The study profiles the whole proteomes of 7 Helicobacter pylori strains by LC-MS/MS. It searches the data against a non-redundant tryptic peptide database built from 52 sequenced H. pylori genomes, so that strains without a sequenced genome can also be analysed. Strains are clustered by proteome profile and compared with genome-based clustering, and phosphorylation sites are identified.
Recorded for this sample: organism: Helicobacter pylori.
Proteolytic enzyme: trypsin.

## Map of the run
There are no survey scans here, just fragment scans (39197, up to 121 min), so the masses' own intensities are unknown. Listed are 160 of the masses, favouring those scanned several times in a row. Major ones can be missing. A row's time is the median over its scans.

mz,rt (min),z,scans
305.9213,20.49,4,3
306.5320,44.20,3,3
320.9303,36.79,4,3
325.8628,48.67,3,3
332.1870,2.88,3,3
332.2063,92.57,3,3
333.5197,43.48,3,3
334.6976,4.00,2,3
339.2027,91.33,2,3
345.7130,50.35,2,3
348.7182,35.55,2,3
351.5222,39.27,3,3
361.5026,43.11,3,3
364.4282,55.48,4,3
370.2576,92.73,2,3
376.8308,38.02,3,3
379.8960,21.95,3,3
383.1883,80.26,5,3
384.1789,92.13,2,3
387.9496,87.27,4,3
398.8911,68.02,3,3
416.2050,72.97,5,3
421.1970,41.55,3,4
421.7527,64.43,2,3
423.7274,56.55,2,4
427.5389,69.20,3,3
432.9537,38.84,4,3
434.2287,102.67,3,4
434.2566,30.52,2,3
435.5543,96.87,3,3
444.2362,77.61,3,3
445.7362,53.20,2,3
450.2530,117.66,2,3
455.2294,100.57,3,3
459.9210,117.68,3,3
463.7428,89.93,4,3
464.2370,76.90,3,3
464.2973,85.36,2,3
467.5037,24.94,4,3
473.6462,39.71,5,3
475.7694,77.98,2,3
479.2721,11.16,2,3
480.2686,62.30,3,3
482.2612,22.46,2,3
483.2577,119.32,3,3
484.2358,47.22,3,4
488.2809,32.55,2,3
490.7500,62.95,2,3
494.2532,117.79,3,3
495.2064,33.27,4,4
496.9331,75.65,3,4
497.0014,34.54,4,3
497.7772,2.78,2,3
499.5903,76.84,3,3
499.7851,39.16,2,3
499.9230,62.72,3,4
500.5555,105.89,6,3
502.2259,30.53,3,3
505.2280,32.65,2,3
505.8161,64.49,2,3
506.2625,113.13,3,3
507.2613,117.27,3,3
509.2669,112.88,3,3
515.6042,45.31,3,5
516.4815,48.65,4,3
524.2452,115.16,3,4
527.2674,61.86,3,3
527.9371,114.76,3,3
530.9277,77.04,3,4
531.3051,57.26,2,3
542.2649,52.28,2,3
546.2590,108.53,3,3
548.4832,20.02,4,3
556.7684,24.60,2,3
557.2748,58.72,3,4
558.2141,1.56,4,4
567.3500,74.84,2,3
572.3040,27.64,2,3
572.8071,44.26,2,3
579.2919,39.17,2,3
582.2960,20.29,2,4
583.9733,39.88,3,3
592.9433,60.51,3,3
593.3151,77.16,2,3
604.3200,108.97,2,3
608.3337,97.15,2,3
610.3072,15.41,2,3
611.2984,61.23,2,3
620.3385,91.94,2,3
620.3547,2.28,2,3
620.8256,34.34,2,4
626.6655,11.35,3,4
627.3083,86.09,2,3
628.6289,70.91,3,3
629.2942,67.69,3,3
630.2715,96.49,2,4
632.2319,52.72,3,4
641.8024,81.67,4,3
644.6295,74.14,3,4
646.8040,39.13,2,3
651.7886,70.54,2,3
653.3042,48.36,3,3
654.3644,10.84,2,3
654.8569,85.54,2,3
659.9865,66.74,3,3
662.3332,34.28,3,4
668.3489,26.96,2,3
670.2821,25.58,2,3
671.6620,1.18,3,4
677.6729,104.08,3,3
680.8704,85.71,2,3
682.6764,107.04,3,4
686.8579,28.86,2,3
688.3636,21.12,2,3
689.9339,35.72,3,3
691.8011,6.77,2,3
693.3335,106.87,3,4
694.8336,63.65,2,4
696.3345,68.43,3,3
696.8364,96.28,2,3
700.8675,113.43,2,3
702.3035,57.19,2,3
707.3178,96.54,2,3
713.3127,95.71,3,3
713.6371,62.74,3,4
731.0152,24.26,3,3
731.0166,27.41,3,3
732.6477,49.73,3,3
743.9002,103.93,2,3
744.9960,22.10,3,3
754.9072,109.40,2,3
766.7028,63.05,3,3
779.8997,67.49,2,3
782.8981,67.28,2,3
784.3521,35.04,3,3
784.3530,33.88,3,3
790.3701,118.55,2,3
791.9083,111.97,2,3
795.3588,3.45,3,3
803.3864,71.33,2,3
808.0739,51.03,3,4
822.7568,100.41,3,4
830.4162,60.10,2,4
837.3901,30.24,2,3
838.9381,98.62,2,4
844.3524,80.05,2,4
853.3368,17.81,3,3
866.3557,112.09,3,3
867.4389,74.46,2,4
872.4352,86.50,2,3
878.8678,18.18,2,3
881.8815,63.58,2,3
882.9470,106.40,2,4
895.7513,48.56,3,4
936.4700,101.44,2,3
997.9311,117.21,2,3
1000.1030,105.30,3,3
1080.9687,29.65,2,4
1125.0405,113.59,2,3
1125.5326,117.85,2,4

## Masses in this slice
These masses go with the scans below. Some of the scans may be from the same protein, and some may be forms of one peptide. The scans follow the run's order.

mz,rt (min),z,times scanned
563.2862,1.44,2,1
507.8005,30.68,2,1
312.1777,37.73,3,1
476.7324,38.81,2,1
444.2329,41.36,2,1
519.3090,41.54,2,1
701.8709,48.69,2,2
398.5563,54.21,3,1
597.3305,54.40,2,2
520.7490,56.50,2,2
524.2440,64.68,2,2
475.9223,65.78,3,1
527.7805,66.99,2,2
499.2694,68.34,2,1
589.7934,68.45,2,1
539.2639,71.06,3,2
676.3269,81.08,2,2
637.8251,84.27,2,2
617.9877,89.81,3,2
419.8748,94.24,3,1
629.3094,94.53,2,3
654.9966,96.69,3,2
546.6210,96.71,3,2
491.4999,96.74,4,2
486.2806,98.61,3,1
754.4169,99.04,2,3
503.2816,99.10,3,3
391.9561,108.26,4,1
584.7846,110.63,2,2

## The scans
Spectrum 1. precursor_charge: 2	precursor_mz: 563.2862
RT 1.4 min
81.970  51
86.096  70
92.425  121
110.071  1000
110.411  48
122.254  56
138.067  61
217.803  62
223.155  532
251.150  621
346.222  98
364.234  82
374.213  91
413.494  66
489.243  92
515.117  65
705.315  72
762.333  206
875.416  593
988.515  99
Peak identities:
374.21	y(3) +QAR
489.24	y(4) +D
705.32	y(6) +TD
762.33	y(7) +G
875.42	y(8) +L
988.52	y(9) +L
251.15	b(2) +HL
364.23	b(3) +L
346.22	b(3)-H2O
223.16	a(2)
86.10	imm(L/I)
110.07	imm(H)
Proposed peptides:
* HLLGTDDQAR (high, 99%)

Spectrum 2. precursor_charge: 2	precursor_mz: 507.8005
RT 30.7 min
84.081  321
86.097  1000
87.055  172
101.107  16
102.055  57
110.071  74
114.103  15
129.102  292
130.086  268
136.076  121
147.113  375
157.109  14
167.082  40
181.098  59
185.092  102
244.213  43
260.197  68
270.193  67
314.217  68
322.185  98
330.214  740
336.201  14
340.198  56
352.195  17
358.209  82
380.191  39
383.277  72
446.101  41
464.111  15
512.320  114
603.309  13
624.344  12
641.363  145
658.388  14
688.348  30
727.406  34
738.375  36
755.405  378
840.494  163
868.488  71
Peak identities:
147.11	y(1) +K
260.20	y(2) +I
270.19	b(2) +RL
383.28	b(3) +I
512.32	b(4) +E
641.36	b(5) +E
755.41	b(6) +N
868.49	b(7) +I
129.10	y(1)-H2O
130.09	y(1)-NH3
727.41	y(6)-H2O
738.38	b(6)-NH3
840.49	a(7)
84.08	imm(K-NH3)
86.10	imm(L/I)
87.06	imm(N)
101.11	imm(K)
102.06	imm(E)
Proposed peptides:
* RLIEENIK (high, 99%)

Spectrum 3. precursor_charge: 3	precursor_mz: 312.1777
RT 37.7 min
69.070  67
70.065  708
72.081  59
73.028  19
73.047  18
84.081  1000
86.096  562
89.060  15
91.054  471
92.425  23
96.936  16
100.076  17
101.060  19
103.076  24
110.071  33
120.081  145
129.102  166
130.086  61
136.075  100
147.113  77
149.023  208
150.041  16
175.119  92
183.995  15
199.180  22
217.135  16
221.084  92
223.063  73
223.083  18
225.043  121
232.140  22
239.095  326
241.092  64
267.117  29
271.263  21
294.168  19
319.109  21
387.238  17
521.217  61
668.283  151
Peak identities: no ion series assigned
Proposed peptides: unidentified

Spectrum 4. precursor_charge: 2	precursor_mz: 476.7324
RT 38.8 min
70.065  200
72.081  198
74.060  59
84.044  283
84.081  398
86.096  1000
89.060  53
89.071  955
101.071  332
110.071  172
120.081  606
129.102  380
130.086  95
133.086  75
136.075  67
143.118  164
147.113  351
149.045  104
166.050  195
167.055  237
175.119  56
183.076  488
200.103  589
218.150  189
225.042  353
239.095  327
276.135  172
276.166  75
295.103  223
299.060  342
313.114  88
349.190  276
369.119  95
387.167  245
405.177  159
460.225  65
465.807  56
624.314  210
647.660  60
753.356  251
Peak identities:
147.11	y(1) +K
218.15	y(2) +A
349.19	y(3) +M
624.31	y(5) +FQ
753.36	y(6) +E
200.10	b(2) +AQ
129.10	y(1)-H2O
130.09	y(1)-NH3
460.23	y(4)-NH3
183.08	b(2)-NH3
387.17	internal QEF-H2O
405.18	internal QEF
84.04	imm(E-H2O)
84.08	imm(K-NH3)
101.07	imm(Q)
120.08	imm(F)
Proposed peptides:
* AQEFQMAK (fairly high, 90%)

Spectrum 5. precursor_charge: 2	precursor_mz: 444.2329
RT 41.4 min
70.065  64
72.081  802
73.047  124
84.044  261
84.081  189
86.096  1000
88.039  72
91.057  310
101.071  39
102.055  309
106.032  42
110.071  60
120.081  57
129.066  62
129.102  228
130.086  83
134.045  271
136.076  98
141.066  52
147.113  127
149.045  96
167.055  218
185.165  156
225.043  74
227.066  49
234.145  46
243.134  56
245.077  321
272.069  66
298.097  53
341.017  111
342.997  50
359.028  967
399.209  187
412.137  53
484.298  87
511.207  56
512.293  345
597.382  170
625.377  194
Peak identities:
134.05	y(1) +D
399.21	b(3) +(cam)-RNA
512.29	b(4) +L
625.38	b(5) +L
245.08	y(2)-H2O
484.30	a(4)
597.38	a(5)
84.04	imm(E-H2O)
86.10	imm(L/I)
88.04	imm(D)
102.06	imm(E)
Proposed peptides:
* (cam)-RNALLED (low, 45%)
* another sequence or form (low, 55%)

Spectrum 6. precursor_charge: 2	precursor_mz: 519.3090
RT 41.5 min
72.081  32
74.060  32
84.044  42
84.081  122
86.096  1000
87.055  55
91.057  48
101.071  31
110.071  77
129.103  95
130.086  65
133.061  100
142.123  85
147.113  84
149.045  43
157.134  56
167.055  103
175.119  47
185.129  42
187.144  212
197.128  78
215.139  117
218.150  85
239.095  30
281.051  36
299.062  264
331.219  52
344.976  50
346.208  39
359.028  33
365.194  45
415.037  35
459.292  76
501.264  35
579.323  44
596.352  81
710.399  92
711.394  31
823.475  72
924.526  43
Peak identities:
147.11	y(1) +K
218.15	y(2) +A
346.21	y(3) +Q
459.29	y(4) +L
596.35	y(5) +H
710.40	y(6) +N
823.48	y(7) +L
924.53	y(8) +T
215.14	b(2) +IT
579.32	b(5) +LNH
129.10	y(1)-H2O
130.09	y(1)-NH3
197.13	b(2)-H2O
187.14	a(2)
365.19	internal LNH
74.06	imm(T)
84.04	imm(Q-NH3)
84.08	imm(K-NH3)
86.10	imm(L/I)
87.06	imm(N)
101.07	imm(Q)
110.07	imm(H)
Proposed peptides:
* ITLNHLQAK (high, 99%)

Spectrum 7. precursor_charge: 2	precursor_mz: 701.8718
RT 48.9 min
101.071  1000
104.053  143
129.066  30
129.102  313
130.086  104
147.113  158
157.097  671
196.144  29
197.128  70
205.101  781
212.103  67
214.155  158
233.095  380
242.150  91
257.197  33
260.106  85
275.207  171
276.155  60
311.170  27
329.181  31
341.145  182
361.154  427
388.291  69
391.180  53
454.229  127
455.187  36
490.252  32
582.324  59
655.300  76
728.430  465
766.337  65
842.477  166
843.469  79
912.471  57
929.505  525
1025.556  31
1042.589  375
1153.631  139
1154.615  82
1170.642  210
Peak identities:
147.11	y(1) +K
275.21	y(2) +K
388.29	y(3) +I
728.43	y(6) +PNE
842.48	y(7) +N
929.51	y(8) +S
1042.59	y(9) +L
1170.64	y(10) +Q
233.10	b(2) +TM
361.15	b(3) +Q
129.10	y(1)-H2O
130.09	y(1)-NH3
257.20	y(2)-H2O
912.47	y(8)-NH3
1025.56	y(9)-NH3
205.10	a(2)
212.10	internal NP
214.16	internal QL-CO
242.15	internal QL
260.11	internal MQ
311.17	internal QLS-H2O
329.18	internal QLS
341.15	internal PNE
454.23	internal PNEI
455.19	internal NPNE
582.32	internal PNEIK
101.07	imm(Q)
104.05	imm(M)
Proposed peptides:
* TMQLSNPNEIKK (high, 99%)

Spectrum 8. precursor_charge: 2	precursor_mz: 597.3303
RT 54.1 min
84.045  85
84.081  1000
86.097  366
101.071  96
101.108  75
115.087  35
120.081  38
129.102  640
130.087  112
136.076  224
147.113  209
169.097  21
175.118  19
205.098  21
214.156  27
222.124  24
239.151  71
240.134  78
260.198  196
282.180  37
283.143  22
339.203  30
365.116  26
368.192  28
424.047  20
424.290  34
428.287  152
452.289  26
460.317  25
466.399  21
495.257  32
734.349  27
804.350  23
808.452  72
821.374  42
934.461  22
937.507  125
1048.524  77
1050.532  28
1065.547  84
Peak identities:
147.11	y(1) +K
260.20	y(2) +L
460.32	y(4) +SL
808.45	y(7) +YAN
937.51	y(8) +E
1065.55	y(9) +Q
734.35	b(6)
821.37	b(7) +S
934.46	b(8) +L
129.10	y(1)-H2O
130.09	y(1)-NH3
1048.52	y(9)-NH3
239.15	b(2)-H2O
240.13	b(2)-NH3
368.19	b(3)-H2O
804.35	b(7)-NH3
101.11	a(1)
84.05	imm(E-H2O)
84.08	imm(K-NH3)
86.10	imm(L/I)
101.07	imm(Q)
136.08	imm(Y)
Proposed peptides:
* KQEYANSLLK (high, 99%)

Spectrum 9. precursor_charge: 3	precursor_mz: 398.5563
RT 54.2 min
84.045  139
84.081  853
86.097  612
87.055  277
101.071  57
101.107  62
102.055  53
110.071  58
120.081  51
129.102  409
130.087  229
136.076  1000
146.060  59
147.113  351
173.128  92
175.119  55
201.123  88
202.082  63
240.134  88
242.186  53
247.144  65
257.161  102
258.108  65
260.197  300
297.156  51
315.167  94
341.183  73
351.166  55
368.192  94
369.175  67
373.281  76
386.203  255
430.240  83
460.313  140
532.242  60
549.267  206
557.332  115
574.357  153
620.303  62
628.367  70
The same neutral mass as scan 8, in a different charge state and at about the same time. The peaks in common include that scan's y(1), y(2) and y(4).
Peak identities:
147.11	y(1) +K
260.20	y(2) +L
373.28	y(3) +L
460.31	y(4) +S
574.36	y(5) +N
257.16	b(2) +KQ
386.20	b(3) +E
549.27	b(4) +Y
620.30	b(5) +A
129.10	y(1)-H2O
130.09	y(1)-NH3
242.19	y(2)-H2O
557.33	y(5)-NH3
628.37	y(6)-NH3
240.13	b(2)-NH3
120.08	b(2)-H2O^2
368.19	b(3)-H2O
369.18	b(3)-NH3
532.24	b(4)-NH3
101.11	a(1)
173.13	internal SL-CO
201.12	internal SL
202.08	internal NS
258.11	internal QE
297.16	internal NSL-H2O
315.17	internal NSL
84.05	imm(E-H2O)
84.08	imm(K-NH3)
86.10	imm(L/I)
87.06	imm(N)
101.07	imm(Q)
102.06	imm(E)
136.08	imm(Y)
Proposed peptides:
* KQEYANSLLK (high, 99%)

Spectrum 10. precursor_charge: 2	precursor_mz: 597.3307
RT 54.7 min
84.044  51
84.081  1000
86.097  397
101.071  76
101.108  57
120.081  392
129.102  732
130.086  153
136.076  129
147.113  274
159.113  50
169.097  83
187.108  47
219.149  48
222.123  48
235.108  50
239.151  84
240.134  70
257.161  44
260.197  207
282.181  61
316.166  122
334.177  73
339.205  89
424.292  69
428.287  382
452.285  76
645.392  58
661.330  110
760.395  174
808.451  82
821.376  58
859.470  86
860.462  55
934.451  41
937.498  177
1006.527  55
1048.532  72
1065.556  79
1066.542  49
Same neutral mass as scan 9, in a different charge state and at about the same time. The peaks in common include scan 9's b(2), y(1) and y(2).
Peak identities:
147.11	y(1) +K
260.20	y(2) +L
645.39	y(6)
808.45	y(7) +Y
937.50	y(8) +E
1065.56	y(9) +Q
257.16	b(2) +KQ
821.38	b(7)
129.10	y(1)-H2O
130.09	y(1)-NH3
1048.53	y(9)-NH3
239.15	b(2)-H2O
240.13	b(2)-NH3
101.11	a(1)
84.04	imm(E-H2O)
84.08	imm(K-NH3)
86.10	imm(L/I)
101.07	imm(Q)
136.08	imm(Y)
Proposed peptides:
* KQEYANSLLK (high, 99%)
Likely co-fragmented peptide: VSFVVNDREK, charge 2, m/z 596.82; its peaks: b(2) 187.11, b(3) 334.18, y(5) 661.33, y(6) 760.40, y(8) 1006.53

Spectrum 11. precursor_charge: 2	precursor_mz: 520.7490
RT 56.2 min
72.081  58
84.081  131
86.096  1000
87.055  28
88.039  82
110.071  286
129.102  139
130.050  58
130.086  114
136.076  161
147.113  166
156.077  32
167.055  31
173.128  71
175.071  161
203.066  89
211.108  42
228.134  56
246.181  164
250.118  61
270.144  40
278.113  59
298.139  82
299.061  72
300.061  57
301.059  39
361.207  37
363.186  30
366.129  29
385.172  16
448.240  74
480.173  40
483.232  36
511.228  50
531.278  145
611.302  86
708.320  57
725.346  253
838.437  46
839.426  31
Peak identities:
147.11	y(1) +K
246.18	y(2) +V
361.21	y(3) +D
448.24	y(4) +S
611.30	y(5) +Y
725.35	y(6) +N
838.44	y(7) +I
203.07	b(2) +DS
129.10	y(1)-H2O
130.09	y(1)-NH3
708.32	y(6)-NH3
298.14	b(3)-H2O
88.04	a(1)
175.07	a(2)
228.13	internal IN
250.12	internal NY-CO
278.11	internal NY
366.13	internal YSD
480.17	internal NYSD
72.08	imm(V)
84.08	imm(K-NH3)
86.10	imm(L/I)
87.06	imm(N)
136.08	imm(Y)
Proposed peptides:
* DSINYSDVK (high, 99%)

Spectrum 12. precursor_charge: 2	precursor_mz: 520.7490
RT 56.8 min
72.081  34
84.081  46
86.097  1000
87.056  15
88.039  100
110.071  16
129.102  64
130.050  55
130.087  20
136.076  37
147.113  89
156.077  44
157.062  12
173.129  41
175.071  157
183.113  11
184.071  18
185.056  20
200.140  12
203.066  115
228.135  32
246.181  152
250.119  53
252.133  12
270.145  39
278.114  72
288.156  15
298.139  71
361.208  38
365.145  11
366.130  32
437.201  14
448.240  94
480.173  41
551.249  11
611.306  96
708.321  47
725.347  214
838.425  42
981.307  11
Same precursor as scan 11. Shared peaks include that scan's b(2), y(1), y(2), y(3), y(4), y(5), y(6) and y(7).
Peak identities:
147.11	y(1) +K
246.18	y(2) +V
361.21	y(3) +D
448.24	y(4) +S
611.31	y(5) +Y
725.35	y(6) +N
838.43	y(7) +I
203.07	b(2) +DS
129.10	y(1)-H2O
130.09	y(1)-NH3
708.32	y(6)-NH3
185.06	b(2)-H2O
298.14	b(3)-H2O
88.04	a(1)
175.07	a(2)
288.16	a(3)
200.14	internal IN-CO
228.14	internal IN
250.12	internal NY-CO
278.11	internal NY
365.15	internal NYS
366.13	internal YSD
480.17	internal NYSD
72.08	imm(V)
84.08	imm(K-NH3)
86.10	imm(L/I)
87.06	imm(N)
136.08	imm(Y)
Proposed peptides:
* DSINYSDVK (high, 99%)

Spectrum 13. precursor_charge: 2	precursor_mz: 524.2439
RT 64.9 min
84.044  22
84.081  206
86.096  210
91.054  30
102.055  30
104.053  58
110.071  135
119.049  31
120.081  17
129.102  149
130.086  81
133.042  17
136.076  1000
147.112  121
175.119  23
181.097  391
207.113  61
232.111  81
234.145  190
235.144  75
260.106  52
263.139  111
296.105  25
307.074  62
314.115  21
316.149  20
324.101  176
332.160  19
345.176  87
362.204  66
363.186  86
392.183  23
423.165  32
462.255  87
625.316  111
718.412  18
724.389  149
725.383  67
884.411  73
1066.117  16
Peak identities:
147.11	y(1) +K
234.15	y(2) +S
363.19	y(3) +E
462.26	y(4) +V
625.32	y(5) +Y
724.39	y(6) +V
884.41	y(7) +C(cam)
324.10	b(2) +YC(cam)
423.17	b(3) +V
129.10	y(1)-H2O
130.09	y(1)-NH3
345.18	y(3)-H2O
296.11	a(2)
232.11	internal C(cam)V-CO
235.14	internal VY-CO
260.11	internal C(cam)V
263.14	internal VY
316.15	internal VES
362.20	internal VYV
392.18	internal YVE
84.04	imm(E-H2O)
84.08	imm(K-NH3)
102.06	imm(E)
133.04	imm(C(cam))
136.08	imm(Y)
Proposed peptides:
* YC(cam)VYVESK (high, 99%)

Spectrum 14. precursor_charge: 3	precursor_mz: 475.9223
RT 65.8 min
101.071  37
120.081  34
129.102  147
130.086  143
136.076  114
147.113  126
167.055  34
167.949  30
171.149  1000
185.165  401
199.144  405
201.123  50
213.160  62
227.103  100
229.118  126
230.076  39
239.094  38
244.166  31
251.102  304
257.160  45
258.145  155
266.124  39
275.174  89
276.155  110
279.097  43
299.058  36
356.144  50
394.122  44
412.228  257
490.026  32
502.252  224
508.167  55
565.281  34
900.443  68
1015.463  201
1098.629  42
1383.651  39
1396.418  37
Peak identities:
147.11	y(1) +K
275.17	y(2) +Q
412.23	y(3) +H
900.44	y(7)
1015.46	y(8) +D
199.14	b(2) +VV
129.10	y(1)-H2O
130.09	y(1)-NH3
257.16	y(2)-H2O
258.15	y(2)-NH3
171.15	a(2)
185.17	internal VL-CO
201.12	internal LD-CO
213.16	internal VL
229.12	internal LD
266.12	internal HQ
101.07	imm(Q)
Proposed peptides:
* VVVLDSC(cam)QIHQK (high, 99%)

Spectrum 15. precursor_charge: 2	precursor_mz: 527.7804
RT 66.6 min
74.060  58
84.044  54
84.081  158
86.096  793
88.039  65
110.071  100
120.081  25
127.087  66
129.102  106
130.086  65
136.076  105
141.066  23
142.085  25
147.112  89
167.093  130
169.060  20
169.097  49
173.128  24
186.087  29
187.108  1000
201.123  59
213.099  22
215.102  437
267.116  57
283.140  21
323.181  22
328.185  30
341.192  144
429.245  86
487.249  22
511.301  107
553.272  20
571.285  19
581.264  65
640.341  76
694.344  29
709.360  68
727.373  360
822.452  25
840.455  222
Peak identities:
147.11	y(1) +K
341.19	y(2) +H(cam)
511.30	y(4) +GL
640.34	y(5) +E
727.37	y(6) +S
840.46	y(7) +L
215.10	b(2) +DV
328.19	b(3) +L
129.10	y(1)-H2O
130.09	y(1)-NH3
323.18	y(2)-H2O
709.36	y(6)-H2O
822.45	y(7)-H2O
88.04	a(1)
187.11	a(2)
173.13	internal LS-CO
201.12	internal LS
84.04	imm(E-H2O)
84.08	imm(K-NH3)
86.10	imm(L/I)
110.07	imm(H)
Proposed peptides:
* DVLSEGLH(cam)K (fairly high, 90%)

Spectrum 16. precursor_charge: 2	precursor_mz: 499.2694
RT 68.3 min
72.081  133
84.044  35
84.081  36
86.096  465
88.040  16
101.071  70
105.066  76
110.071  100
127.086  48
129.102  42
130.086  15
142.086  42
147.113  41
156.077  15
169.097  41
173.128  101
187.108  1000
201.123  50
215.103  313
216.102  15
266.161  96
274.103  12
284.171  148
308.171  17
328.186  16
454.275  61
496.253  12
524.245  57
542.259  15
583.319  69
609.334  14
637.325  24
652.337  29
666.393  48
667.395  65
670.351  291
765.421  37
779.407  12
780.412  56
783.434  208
Relative to scan 15, this peptide measures about 57.02 Da lighter. Recurring here: that scan's b(2), b(3) and y(1). Shifted by that mass: scan 15's y(2) to 284.17, y(4) to 454.28, y(5) to 583.32, y(6) to 670.35, y(7) to 783.43.
Peak identities:
147.11	y(1) +K
284.17	y(2) +H
454.28	y(4) +GL
583.32	y(5) +E
670.35	y(6) +S
783.43	y(7) +L
215.10	b(2) +DV
328.19	b(3) +L
129.10	y(1)-H2O
130.09	y(1)-NH3
266.16	y(2)-H2O
652.34	y(6)-H2O
765.42	y(7)-H2O
88.04	a(1)
187.11	a(2)
173.13	internal LS-CO
201.12	internal LS
274.10	internal SEG
308.17	internal GLH
72.08	imm(V)
84.04	imm(E-H2O)
84.08	imm(K-NH3)
86.10	imm(L/I)
110.07	imm(H)
Proposed peptides:
* DVLSEGLHK (high, 99%)

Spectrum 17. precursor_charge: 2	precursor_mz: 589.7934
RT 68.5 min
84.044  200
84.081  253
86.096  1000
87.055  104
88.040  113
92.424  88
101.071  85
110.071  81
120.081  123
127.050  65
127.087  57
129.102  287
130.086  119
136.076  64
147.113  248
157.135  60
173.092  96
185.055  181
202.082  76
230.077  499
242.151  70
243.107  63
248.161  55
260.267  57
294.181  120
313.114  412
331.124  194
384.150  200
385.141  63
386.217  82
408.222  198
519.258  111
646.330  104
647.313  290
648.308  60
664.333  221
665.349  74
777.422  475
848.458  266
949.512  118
Peak identities:
147.11	y(1) +K
294.18	y(2) +F
408.22	y(3) +N
664.33	y(5) +QQ
777.42	y(6) +L
848.46	y(7) +A
949.51	y(8) +T
230.08	b(2) +DN
331.12	b(3) +T
129.10	y(1)-H2O
130.09	y(1)-NH3
519.26	y(4)-NH3
647.31	y(5)-NH3
313.11	b(3)-H2O
384.15	b(4)-H2O
385.14	b(4)-NH3
88.04	a(1)
202.08	a(2)
173.09	internal TA
242.15	internal LQ
243.11	internal QN
84.04	imm(Q-NH3)
84.08	imm(K-NH3)
86.10	imm(L/I)
87.06	imm(N)
101.07	imm(Q)
120.08	imm(F)
Proposed peptides:
* DNTALQQNFK (high, 99%)

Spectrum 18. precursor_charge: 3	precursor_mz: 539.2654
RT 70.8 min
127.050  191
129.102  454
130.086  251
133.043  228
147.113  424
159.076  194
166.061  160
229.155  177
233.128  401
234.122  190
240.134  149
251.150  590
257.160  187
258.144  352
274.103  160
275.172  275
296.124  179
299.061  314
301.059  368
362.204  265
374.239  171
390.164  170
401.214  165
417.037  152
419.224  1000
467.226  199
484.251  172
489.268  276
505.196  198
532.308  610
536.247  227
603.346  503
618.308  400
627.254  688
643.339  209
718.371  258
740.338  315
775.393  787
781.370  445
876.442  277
Peak identities:
147.11	y(1) +K
275.17	y(2) +Q
362.20	y(3) +S
419.22	y(4) +G
532.31	y(5) +L
603.35	y(6) +A
718.37	y(7) +D
775.39	y(8) +G
876.44	y(9) +T
251.15	b(2) +LH
467.23	b(4) +SE
627.25	b(5) +C(cam)
740.34	b(6) +L
129.10	y(1)-H2O
130.09	y(1)-NH3
257.16	y(2)-H2O
258.14	y(2)-NH3
401.21	y(4)-H2O
159.08	internal TG
274.10	internal TGD
133.04	imm(C(cam))
Proposed peptides:
* LHSEC(cam)LTGDALGSQK (high, 99%)

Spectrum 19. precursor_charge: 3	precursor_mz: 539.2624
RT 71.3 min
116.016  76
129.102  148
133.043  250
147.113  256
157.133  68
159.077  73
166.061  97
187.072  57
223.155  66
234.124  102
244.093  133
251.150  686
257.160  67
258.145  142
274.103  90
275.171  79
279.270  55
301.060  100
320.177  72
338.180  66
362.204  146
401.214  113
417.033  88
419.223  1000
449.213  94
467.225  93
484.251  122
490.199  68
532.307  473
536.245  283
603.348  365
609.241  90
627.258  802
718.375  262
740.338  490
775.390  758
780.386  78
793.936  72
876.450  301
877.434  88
The same precursor as scan 18. Recurring here: that scan's y(2), y(3), y(4), y(5), y(6), y(7), y(8) and y(9).
Peak identities:
147.11	y(1) +K
275.17	y(2) +Q
362.20	y(3) +S
419.22	y(4) +G
532.31	y(5) +L
603.35	y(6) +A
718.38	y(7) +D
775.39	y(8) +G
876.45	y(9) +T
251.15	b(2) +LH
338.18	b(3) +S
467.23	b(4) +E
627.26	b(5) +C(cam)
740.34	b(6) +L
129.10	y(1)-H2O
257.16	y(2)-H2O
258.15	y(2)-NH3
401.21	y(4)-H2O
320.18	b(3)-H2O
449.21	b(4)-H2O
609.24	b(5)-H2O
223.16	a(2)
159.08	internal TG
187.07	internal DA
244.09	internal GDA
274.10	internal TGD
490.20	internal SEC(cam)L
133.04	imm(C(cam))
Proposed peptides:
* LHSEC(cam)LTGDALGSQK (high, 99%)

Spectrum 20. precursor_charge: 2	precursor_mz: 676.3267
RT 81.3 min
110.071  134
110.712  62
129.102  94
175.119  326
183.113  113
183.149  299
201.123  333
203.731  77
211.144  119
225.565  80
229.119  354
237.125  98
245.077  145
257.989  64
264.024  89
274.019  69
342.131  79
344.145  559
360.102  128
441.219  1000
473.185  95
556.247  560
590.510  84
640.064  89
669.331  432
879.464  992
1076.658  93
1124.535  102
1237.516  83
Peak identities:
175.12	y(1) +R
441.22	y(3) +HE
556.25	y(4) +N(deam)
669.33	y(5) +L
879.46	y(7) +PI
229.12	b(2) +ID
344.15	b(3) +D
473.19	b(4) +E
201.12	a(2)
183.15	internal PI-CO
211.14	internal PI
245.08	internal DE
342.13	internal DEP
360.10	internal DDE
110.07	imm(H)
Proposed peptides:
* IDDEPILN(deam)HER (high, 99%)

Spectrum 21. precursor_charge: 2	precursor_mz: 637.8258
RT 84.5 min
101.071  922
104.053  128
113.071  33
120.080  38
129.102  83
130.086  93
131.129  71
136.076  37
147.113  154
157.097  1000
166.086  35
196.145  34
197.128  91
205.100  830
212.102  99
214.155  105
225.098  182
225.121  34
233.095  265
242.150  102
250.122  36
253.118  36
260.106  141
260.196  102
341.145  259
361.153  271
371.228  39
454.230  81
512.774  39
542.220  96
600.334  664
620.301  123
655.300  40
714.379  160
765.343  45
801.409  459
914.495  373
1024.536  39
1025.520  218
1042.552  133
Against scan 7, the neutral mass is about 128.09 Da lighter. Recurring here: that scan's b(2), b(3) and y(1). Shifted by that mass: that scan's y(3) to 260.20 (y(2) here), y(6) to 600.33 (y(5) here), y(7) to 714.38 (y(6) here), y(8) to 801.41 (y(7) here), y(9) to 914.50 (y(8) here).
Peak identities:
147.11	y(1) +K
260.20	y(2) +I
600.33	y(5) +PNE
714.38	y(6) +N
801.41	y(7) +S
914.50	y(8) +L
1042.55	y(9) +Q
233.10	b(2) +TM
361.15	b(3) +Q
129.10	y(1)-H2O
130.09	y(1)-NH3
371.23	y(3)-H2O
1024.54	y(9)-H2O
1025.52	y(9)-NH3
512.77	y(9)-H2O^2
205.10	a(2)
212.10	internal NP
214.16	internal QL-CO
242.15	internal QL
260.11	internal MQ
341.15	internal PNE
454.23	internal PNEI
101.07	imm(Q)
104.05	imm(M)
Proposed peptides:
* TMQLSNPNEIK (high, 99%)

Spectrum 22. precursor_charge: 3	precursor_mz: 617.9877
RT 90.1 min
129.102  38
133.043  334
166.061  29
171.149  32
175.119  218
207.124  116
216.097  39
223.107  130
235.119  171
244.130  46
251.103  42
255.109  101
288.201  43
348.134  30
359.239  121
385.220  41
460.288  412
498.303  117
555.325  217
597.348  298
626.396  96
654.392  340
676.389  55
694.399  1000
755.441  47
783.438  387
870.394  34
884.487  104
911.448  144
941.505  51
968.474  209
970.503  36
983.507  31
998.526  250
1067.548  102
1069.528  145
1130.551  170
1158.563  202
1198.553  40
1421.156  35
Peak identities:
175.12	y(1) +R
288.20	y(2) +I
359.24	y(3) +A
460.29	y(4) +T
597.35	y(5) +H
694.40	y(6) +P
911.45	y(8) +GC(cam)
968.47	y(9) +G
1069.53	y(10) +T
1198.55	y(11) +E
385.22	b(3) +DRI
498.30	b(4) +I
555.33	b(5) +G
654.39	b(6) +V
783.44	b(7) +E
884.49	b(8) +T
941.51	b(9) +G
998.53	b(10) +G
1158.56	b(11) +C(cam)
676.39	y(6)-H2O
255.11	b(2)-NH3
626.40	a(6)
755.44	a(7)
207.12	internal PH-CO
216.10	internal TGG
235.12	internal PH
133.04	imm(C(cam))
Proposed peptides:
* DRIIGVETGGC(cam)PHTAIR (high, 99%)

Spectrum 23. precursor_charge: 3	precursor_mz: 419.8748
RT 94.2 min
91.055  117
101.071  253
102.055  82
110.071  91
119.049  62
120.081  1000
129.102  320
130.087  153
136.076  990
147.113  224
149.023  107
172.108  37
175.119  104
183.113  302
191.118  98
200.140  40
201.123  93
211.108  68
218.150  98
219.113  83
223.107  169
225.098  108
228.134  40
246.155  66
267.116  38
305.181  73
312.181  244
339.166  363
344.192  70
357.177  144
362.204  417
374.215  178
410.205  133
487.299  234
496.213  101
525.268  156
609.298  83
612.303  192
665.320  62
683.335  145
Peak identities:
147.11	y(1) +K
218.15	y(2) +A
305.18	y(3) +S
362.20	y(4) +G
525.27	y(5) +Y
612.30	y(6) +S
683.34	y(7) +A
357.18	b(3) +EVQ
129.10	y(1)-H2O
130.09	y(1)-NH3
200.14	y(2)-H2O
344.19	y(4)-H2O
665.32	y(7)-H2O
211.11	b(2)-H2O
339.17	b(3)-H2O
410.21	b(4)-H2O
102.06	a(1)
201.12	a(2)
191.12	internal AF-CO
219.11	internal AF
228.13	internal VQ
101.07	imm(Q)
120.08	imm(F)
136.08	imm(Y)
Proposed peptides:
* EVQAFASYGSAK (high, 99%)

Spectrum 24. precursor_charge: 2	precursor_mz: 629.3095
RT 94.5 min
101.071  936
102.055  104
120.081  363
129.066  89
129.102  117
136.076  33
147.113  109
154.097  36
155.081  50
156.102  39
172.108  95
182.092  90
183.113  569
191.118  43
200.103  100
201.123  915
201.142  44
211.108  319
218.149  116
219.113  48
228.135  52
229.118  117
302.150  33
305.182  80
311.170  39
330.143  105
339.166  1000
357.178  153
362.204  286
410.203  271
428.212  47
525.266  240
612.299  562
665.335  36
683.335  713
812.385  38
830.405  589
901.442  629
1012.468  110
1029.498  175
The same neutral mass as scan 23, at another charge and at about the same time. Shared peaks include that scan's b(3), y(1), y(2), y(3), y(4), y(5), y(6) and y(7).
Peak identities:
147.11	y(1) +K
218.15	y(2) +A
305.18	y(3) +S
362.20	y(4) +G
525.27	y(5) +Y
612.30	y(6) +S
683.34	y(7) +A
830.41	y(8) +F
901.44	y(9) +A
1029.50	y(10) +Q
229.12	b(2) +EV
357.18	b(3) +Q
428.21	b(4) +A
129.10	y(1)-H2O
1012.47	y(10)-NH3
211.11	b(2)-H2O
339.17	b(3)-H2O
410.20	b(4)-H2O
102.06	a(1)
201.12	a(2)
172.11	internal QA-CO
191.12	internal AF-CO
200.10	internal QA
219.11	internal AF
228.14	internal VQ
101.07	imm(Q)
120.08	imm(F)
136.08	imm(Y)
Proposed peptides:
* EVQAFASYGSAK (high, 99%)

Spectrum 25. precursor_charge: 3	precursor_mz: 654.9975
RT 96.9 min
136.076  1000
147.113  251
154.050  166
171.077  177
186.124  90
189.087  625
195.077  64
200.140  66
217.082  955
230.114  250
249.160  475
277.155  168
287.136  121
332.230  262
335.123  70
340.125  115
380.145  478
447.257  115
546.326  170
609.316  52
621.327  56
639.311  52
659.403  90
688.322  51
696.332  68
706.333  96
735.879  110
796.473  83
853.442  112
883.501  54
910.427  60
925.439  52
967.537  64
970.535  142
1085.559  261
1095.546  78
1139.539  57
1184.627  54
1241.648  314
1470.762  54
Peak identities:
147.11	y(1) +K
332.23	y(3) +GK
447.26	y(4) +D
546.33	y(5) +V
659.40	y(6) +I
796.47	y(7) +H
883.50	y(8) +S
970.54	y(9) +S
1085.56	y(10) +D
1184.63	y(11) +V
1241.65	y(12) +G
621.33	y(12)^2
1470.76	y(14) +TQ
735.88	y(14)^2
217.08	b(2) +SE
380.15	b(3) +Y
189.09	a(2)
186.12	internal GK
230.11	internal TQ
249.16	internal YI-CO
277.16	internal YI
287.14	internal TQG
136.08	imm(Y)
Proposed peptides:
* SEYITQGVDSSHIVDGKK (high, 99%)

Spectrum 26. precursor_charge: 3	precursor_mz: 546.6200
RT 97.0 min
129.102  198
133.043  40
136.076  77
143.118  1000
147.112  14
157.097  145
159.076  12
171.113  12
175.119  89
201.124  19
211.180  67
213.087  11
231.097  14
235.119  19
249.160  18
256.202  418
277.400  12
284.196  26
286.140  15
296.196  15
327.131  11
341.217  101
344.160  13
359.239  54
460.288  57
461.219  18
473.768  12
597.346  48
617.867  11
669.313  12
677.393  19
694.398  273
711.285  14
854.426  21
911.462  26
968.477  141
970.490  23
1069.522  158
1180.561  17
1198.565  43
Compared with scan 22, this peptide measures about 214.10 Da lighter. Recurring here: that scan's y(3), y(4), y(5), y(6), y(8), y(9), y(10) and y(11). Moved by the same mass: that scan's b(3) to 171.11 (b(1) here), b(4) to 284.20 (b(2) here), b(5) to 341.22 (b(3) here).
Peak identities:
175.12	y(1) +R
359.24	y(3) +AI
460.29	y(4) +T
597.35	y(5) +H
694.40	y(6) +P
854.43	y(7) +C(cam)
911.46	y(8) +G
968.48	y(9) +G
1069.52	y(10) +T
1198.57	y(11) +E
171.11	b(1) +(cam)-I
284.20	b(2) +I
341.22	b(3) +G
1180.56	y(11)-H2O
669.31	y(13)-NH3^2
143.12	a(1)
256.20	a(2)
129.10	internal GV-CO
157.10	internal GV
159.08	internal TG
213.09	internal ET-H2O
231.10	internal ET
235.12	internal PH
286.14	internal GVE
133.04	imm(C(cam))
Proposed peptides:
* (cam)-IIGVETGGC(cam)PHTAIR (fairly high, 90%)

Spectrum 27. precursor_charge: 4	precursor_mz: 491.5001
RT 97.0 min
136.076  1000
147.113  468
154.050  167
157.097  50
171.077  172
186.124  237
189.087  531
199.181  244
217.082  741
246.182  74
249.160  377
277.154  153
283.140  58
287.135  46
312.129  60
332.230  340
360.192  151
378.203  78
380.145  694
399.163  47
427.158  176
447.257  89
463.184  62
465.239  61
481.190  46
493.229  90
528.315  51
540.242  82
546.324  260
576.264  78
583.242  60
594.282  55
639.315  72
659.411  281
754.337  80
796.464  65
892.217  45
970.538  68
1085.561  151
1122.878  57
The same neutral mass as scan 25, at another charge and at about the same time. Recurring here: that scan's y(1), y(3), y(4), y(5), y(6), y(7), y(9) and y(10).
Peak identities:
147.11	y(1) +K
332.23	y(3) +GK
447.26	y(4) +D
546.32	y(5) +V
659.41	y(6) +I
796.46	y(7) +H
970.54	y(9) +SS
1085.56	y(10) +D
217.08	b(2) +SE
380.15	b(3) +Y
493.23	b(4) +I
594.28	b(5) +T
528.32	y(5)-H2O
576.26	b(5)-H2O
189.09	a(2)
157.10	internal GV
186.12	internal GK
249.16	internal YI-CO
277.15	internal YI
287.14	internal TQG
312.13	internal SSH
360.19	internal YIT-H2O
378.20	internal YIT
427.16	internal DSSH
136.08	imm(Y)
Proposed peptides:
* SEYITQGVDSSHIVDGKK (high, 99%)

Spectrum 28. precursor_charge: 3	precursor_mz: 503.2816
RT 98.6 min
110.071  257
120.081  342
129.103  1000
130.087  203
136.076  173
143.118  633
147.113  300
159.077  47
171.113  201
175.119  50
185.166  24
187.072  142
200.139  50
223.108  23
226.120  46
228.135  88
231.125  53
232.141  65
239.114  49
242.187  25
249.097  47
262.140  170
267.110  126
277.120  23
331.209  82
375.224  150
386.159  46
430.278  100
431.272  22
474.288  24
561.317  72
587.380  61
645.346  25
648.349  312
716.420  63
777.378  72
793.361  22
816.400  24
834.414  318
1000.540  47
Peak identities:
147.11	y(1) +K
262.14	y(2) +D
375.22	y(3) +L
474.29	y(4) +V
587.38	y(5) +L
716.42	y(6) +E
1000.54	y(8) +HF
242.19	b(2) +LK
645.35	b(5) +HEH
129.10	y(1)-H2O
130.09	y(1)-NH3
110.07	imm(H)
120.08	imm(F)
Proposed peptides:
* LKHEHFELVLDK (high, 99%)

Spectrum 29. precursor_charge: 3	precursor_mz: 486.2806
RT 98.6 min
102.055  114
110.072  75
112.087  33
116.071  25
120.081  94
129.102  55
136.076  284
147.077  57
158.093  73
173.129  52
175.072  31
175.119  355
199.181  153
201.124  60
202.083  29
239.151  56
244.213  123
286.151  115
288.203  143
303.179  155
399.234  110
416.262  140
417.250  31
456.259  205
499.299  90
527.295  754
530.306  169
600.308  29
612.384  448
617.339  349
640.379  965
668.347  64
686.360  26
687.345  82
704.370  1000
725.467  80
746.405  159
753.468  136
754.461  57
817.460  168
Peak identities:
175.12	y(1) +R
303.18	y(2) +Q
416.26	y(3) +I
530.31	y(4) +N
617.34	y(5) +S
704.37	y(6) +S
817.46	y(7) +I
456.26	b(4)
527.30	b(5) +A
640.38	b(6) +I
753.47	b(7) +I
158.09	y(1)-NH3
286.15	y(2)-NH3
399.23	y(3)-NH3
600.31	y(5)-NH3
686.36	y(6)-H2O
687.35	y(6)-NH3
239.15	b(2)-NH3
499.30	a(5)
612.38	a(6)
725.47	a(7)
147.08	internal SS-CO
173.13	internal IS-CO
175.07	internal SS
201.12	internal IS
202.08	internal SN
102.06	imm(E)
112.09	imm(R-NH3)
Proposed peptides:
* VRAEAIISSNIQR (high, 99%)

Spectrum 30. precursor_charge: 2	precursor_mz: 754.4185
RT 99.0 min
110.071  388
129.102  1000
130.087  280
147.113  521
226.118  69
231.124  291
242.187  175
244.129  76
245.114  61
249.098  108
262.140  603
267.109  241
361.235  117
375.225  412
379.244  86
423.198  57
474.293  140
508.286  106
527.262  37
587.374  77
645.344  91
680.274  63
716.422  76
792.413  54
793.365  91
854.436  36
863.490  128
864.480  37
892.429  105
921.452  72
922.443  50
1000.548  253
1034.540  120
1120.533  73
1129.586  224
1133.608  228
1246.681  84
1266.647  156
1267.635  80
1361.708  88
The same neutral mass as scan 28, in a different charge state and at about the same time. Shared peaks include that scan's b(5), y(1), y(2), y(3), y(4), y(5), y(6) and y(8).
Peak identities:
147.11	y(1) +K
262.14	y(2) +D
375.23	y(3) +L
474.29	y(4) +V
587.37	y(5) +L
716.42	y(6) +E
863.49	y(7) +F
1000.55	y(8) +H
1129.59	y(9) +E
1266.65	y(10) +H
242.19	b(2) +LK
379.24	b(3) +H
508.29	b(4) +E
645.34	b(5) +H
792.41	b(6) +F
921.45	b(7) +E
1034.54	b(8) +L
1133.61	b(9) +V
1246.68	b(10) +L
1361.71	b(11) +D
129.10	y(1)-H2O
130.09	y(1)-NH3
244.13	y(2)-H2O
245.11	y(2)-NH3
361.24	b(3)-H2O
249.10	internal HE-H2O
267.11	internal HE
527.26	internal HFEL
110.07	imm(H)
Proposed peptides:
* LKHEHFELVLDK (high, 99%)

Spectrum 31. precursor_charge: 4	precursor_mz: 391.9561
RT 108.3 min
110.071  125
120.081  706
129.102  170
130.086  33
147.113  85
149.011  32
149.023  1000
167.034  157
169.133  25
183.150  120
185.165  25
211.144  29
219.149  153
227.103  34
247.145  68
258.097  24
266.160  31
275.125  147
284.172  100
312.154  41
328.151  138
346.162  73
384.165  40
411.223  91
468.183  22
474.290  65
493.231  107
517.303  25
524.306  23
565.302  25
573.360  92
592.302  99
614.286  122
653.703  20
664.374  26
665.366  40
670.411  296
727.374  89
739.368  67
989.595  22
Peak identities:
147.11	y(1) +K
284.17	y(2) +H
614.29	y(5) +SQD
727.37	y(6) +L
275.13	b(2) +HH
346.16	b(3) +A
493.23	b(4) +F
592.30	b(5) +V
739.37	b(6) +F
129.10	y(1)-H2O
130.09	y(1)-NH3
266.16	y(2)-H2O
328.15	b(3)-H2O
219.15	internal FV-CO
247.15	internal FV
468.18	internal SQDH
110.07	imm(H)
120.08	imm(F)
Proposed peptides:
* HHAFVFVLSQDHK (high, 99%)

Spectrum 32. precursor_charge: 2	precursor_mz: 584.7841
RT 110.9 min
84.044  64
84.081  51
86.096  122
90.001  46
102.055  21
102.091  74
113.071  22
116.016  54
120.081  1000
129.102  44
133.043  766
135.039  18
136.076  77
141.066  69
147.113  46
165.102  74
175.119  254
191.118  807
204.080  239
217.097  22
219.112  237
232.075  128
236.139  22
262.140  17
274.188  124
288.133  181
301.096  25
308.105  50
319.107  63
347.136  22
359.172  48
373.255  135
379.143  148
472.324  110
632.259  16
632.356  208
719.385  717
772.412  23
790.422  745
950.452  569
Peak identities:
175.12	y(1) +R
274.19	y(2) +V
373.26	y(3) +V
472.32	y(4) +V
632.36	y(5) +C(cam)
719.39	y(6) +S
790.42	y(7) +A
950.45	y(8) +C(cam)
219.11	b(2) +AF
379.14	b(3) +C(cam)
772.41	y(7)-H2O
191.12	a(2)
204.08	internal C(cam)A-CO
232.08	internal C(cam)A
301.10	internal C(cam)AS-H2O
308.11	internal FC(cam)
319.11	internal C(cam)AS
347.14	internal SC(cam)V
359.17	internal C(cam)VV
120.08	imm(F)
133.04	imm(C(cam))
Proposed peptides:
* AFC(cam)ASC(cam)VVVR (high, 99%)

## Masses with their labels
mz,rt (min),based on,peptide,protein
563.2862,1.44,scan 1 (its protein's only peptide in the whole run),HLLGTDDQAR,ABC transporter permease (A0AAE7PA84) (rests on one peptide)
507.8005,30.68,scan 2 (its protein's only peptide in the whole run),RLIEENIK,recR (rests on one peptide)
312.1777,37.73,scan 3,not assigned,-
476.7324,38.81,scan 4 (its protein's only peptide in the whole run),AQEFQMAK,queC (rests on one peptide)
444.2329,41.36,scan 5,(cam)-RNALLED (only a guess),"ureG, if the peptide is right"
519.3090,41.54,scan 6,ITLNHLQAK,panB
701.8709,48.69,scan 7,TMQLSNPNEIKK,rpmC
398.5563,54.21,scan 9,KQEYANSLLK,hslU
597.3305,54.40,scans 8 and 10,KQEYANSLLK,hslU
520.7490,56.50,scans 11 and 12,DSINYSDVK,a variant or close relative of Tumor necrosis factor alpha-inducing protein (A0A024C515)
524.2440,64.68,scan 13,YC(cam)VYVESK,Uncharacterized protein (A0AB74KMA1)
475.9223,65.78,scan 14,VVVLDSC(cam)QIHQK,a variant or close relative of Uncharacterized protein (A0AB74KMA1)
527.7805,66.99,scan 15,DVLSEGLH(cam)K,a variant or close relative of Tumor necrosis factor alpha-inducing protein (A0A024C515)
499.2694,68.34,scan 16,DVLSEGLHK,a variant or close relative of Tumor necrosis factor alpha-inducing protein (A0A024C515)
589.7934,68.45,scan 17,DNTALQQNFK,a variant or close relative of Uncharacterized protein (A0A7G1HMT2)
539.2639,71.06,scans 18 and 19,LHSEC(cam)LTGDALGSQK,ribA
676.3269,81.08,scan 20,IDDEPILN(deam)HER,porG
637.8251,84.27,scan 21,TMQLSNPNEIK,rpmC
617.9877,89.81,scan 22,DRIIGVETGGC(cam)PHTAIR,ureG
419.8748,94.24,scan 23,EVQAFASYGSAK,porG
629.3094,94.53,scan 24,EVQAFASYGSAK,porG
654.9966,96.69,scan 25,SEYITQGVDSSHIVDGKK,Tumor necrosis factor alpha-inducing protein (A0A024C515)
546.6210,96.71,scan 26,(cam)-IIGVETGGC(cam)PHTAIR,ureG
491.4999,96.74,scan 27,SEYITQGVDSSHIVDGKK,Tumor necrosis factor alpha-inducing protein (A0A024C515)
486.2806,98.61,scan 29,VRAEAIISSNIQR,Cag pathogenicity island protein (A0ABD4B454)
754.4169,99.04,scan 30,LKHEHFELVLDK,accB
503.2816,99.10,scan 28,LKHEHFELVLDK,accB
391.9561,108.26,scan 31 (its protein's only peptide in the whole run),HHAFVFVLSQDHK,rbfA (rests on one peptide)
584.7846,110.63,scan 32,AFC(cam)ASC(cam)VVVR,Carbon-nitrogen hydrolase family protein (A0AAW8XDX6)

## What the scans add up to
- Scans 7 and 21: 2 peptides of Large ribosomal subunit protein uL29 (rpmC, A0A0B2ES87). These scans cover residues 34-45 of its 66 residues.
- Scans 11, 12, 15, 16, 25 and 27: 3 peptides of Tumor necrosis factor alpha-inducing protein (BIZ48_02855, A0A024C515) or of its close relatives.
- Scans 13 and 14: 2 peptides of Uncharacterized protein (EGM89_03280, A0AB74KMA1) or of its close relatives.
- Scans 20, 23 and 24: 2 peptides of Pyruvate flavodoxin oxidoreductase subunit gamma (porG, A0A1Q4N5G2). These scans cover residues 31-42 and 53-63 of its 186 residues.
- Scans 22 and 26: 2 peptides of Urease accessory protein UreG (ureG, Q9ZMZ7). These scans cover residues 56-72 of its 199 residues. Scan 5 may belong here too.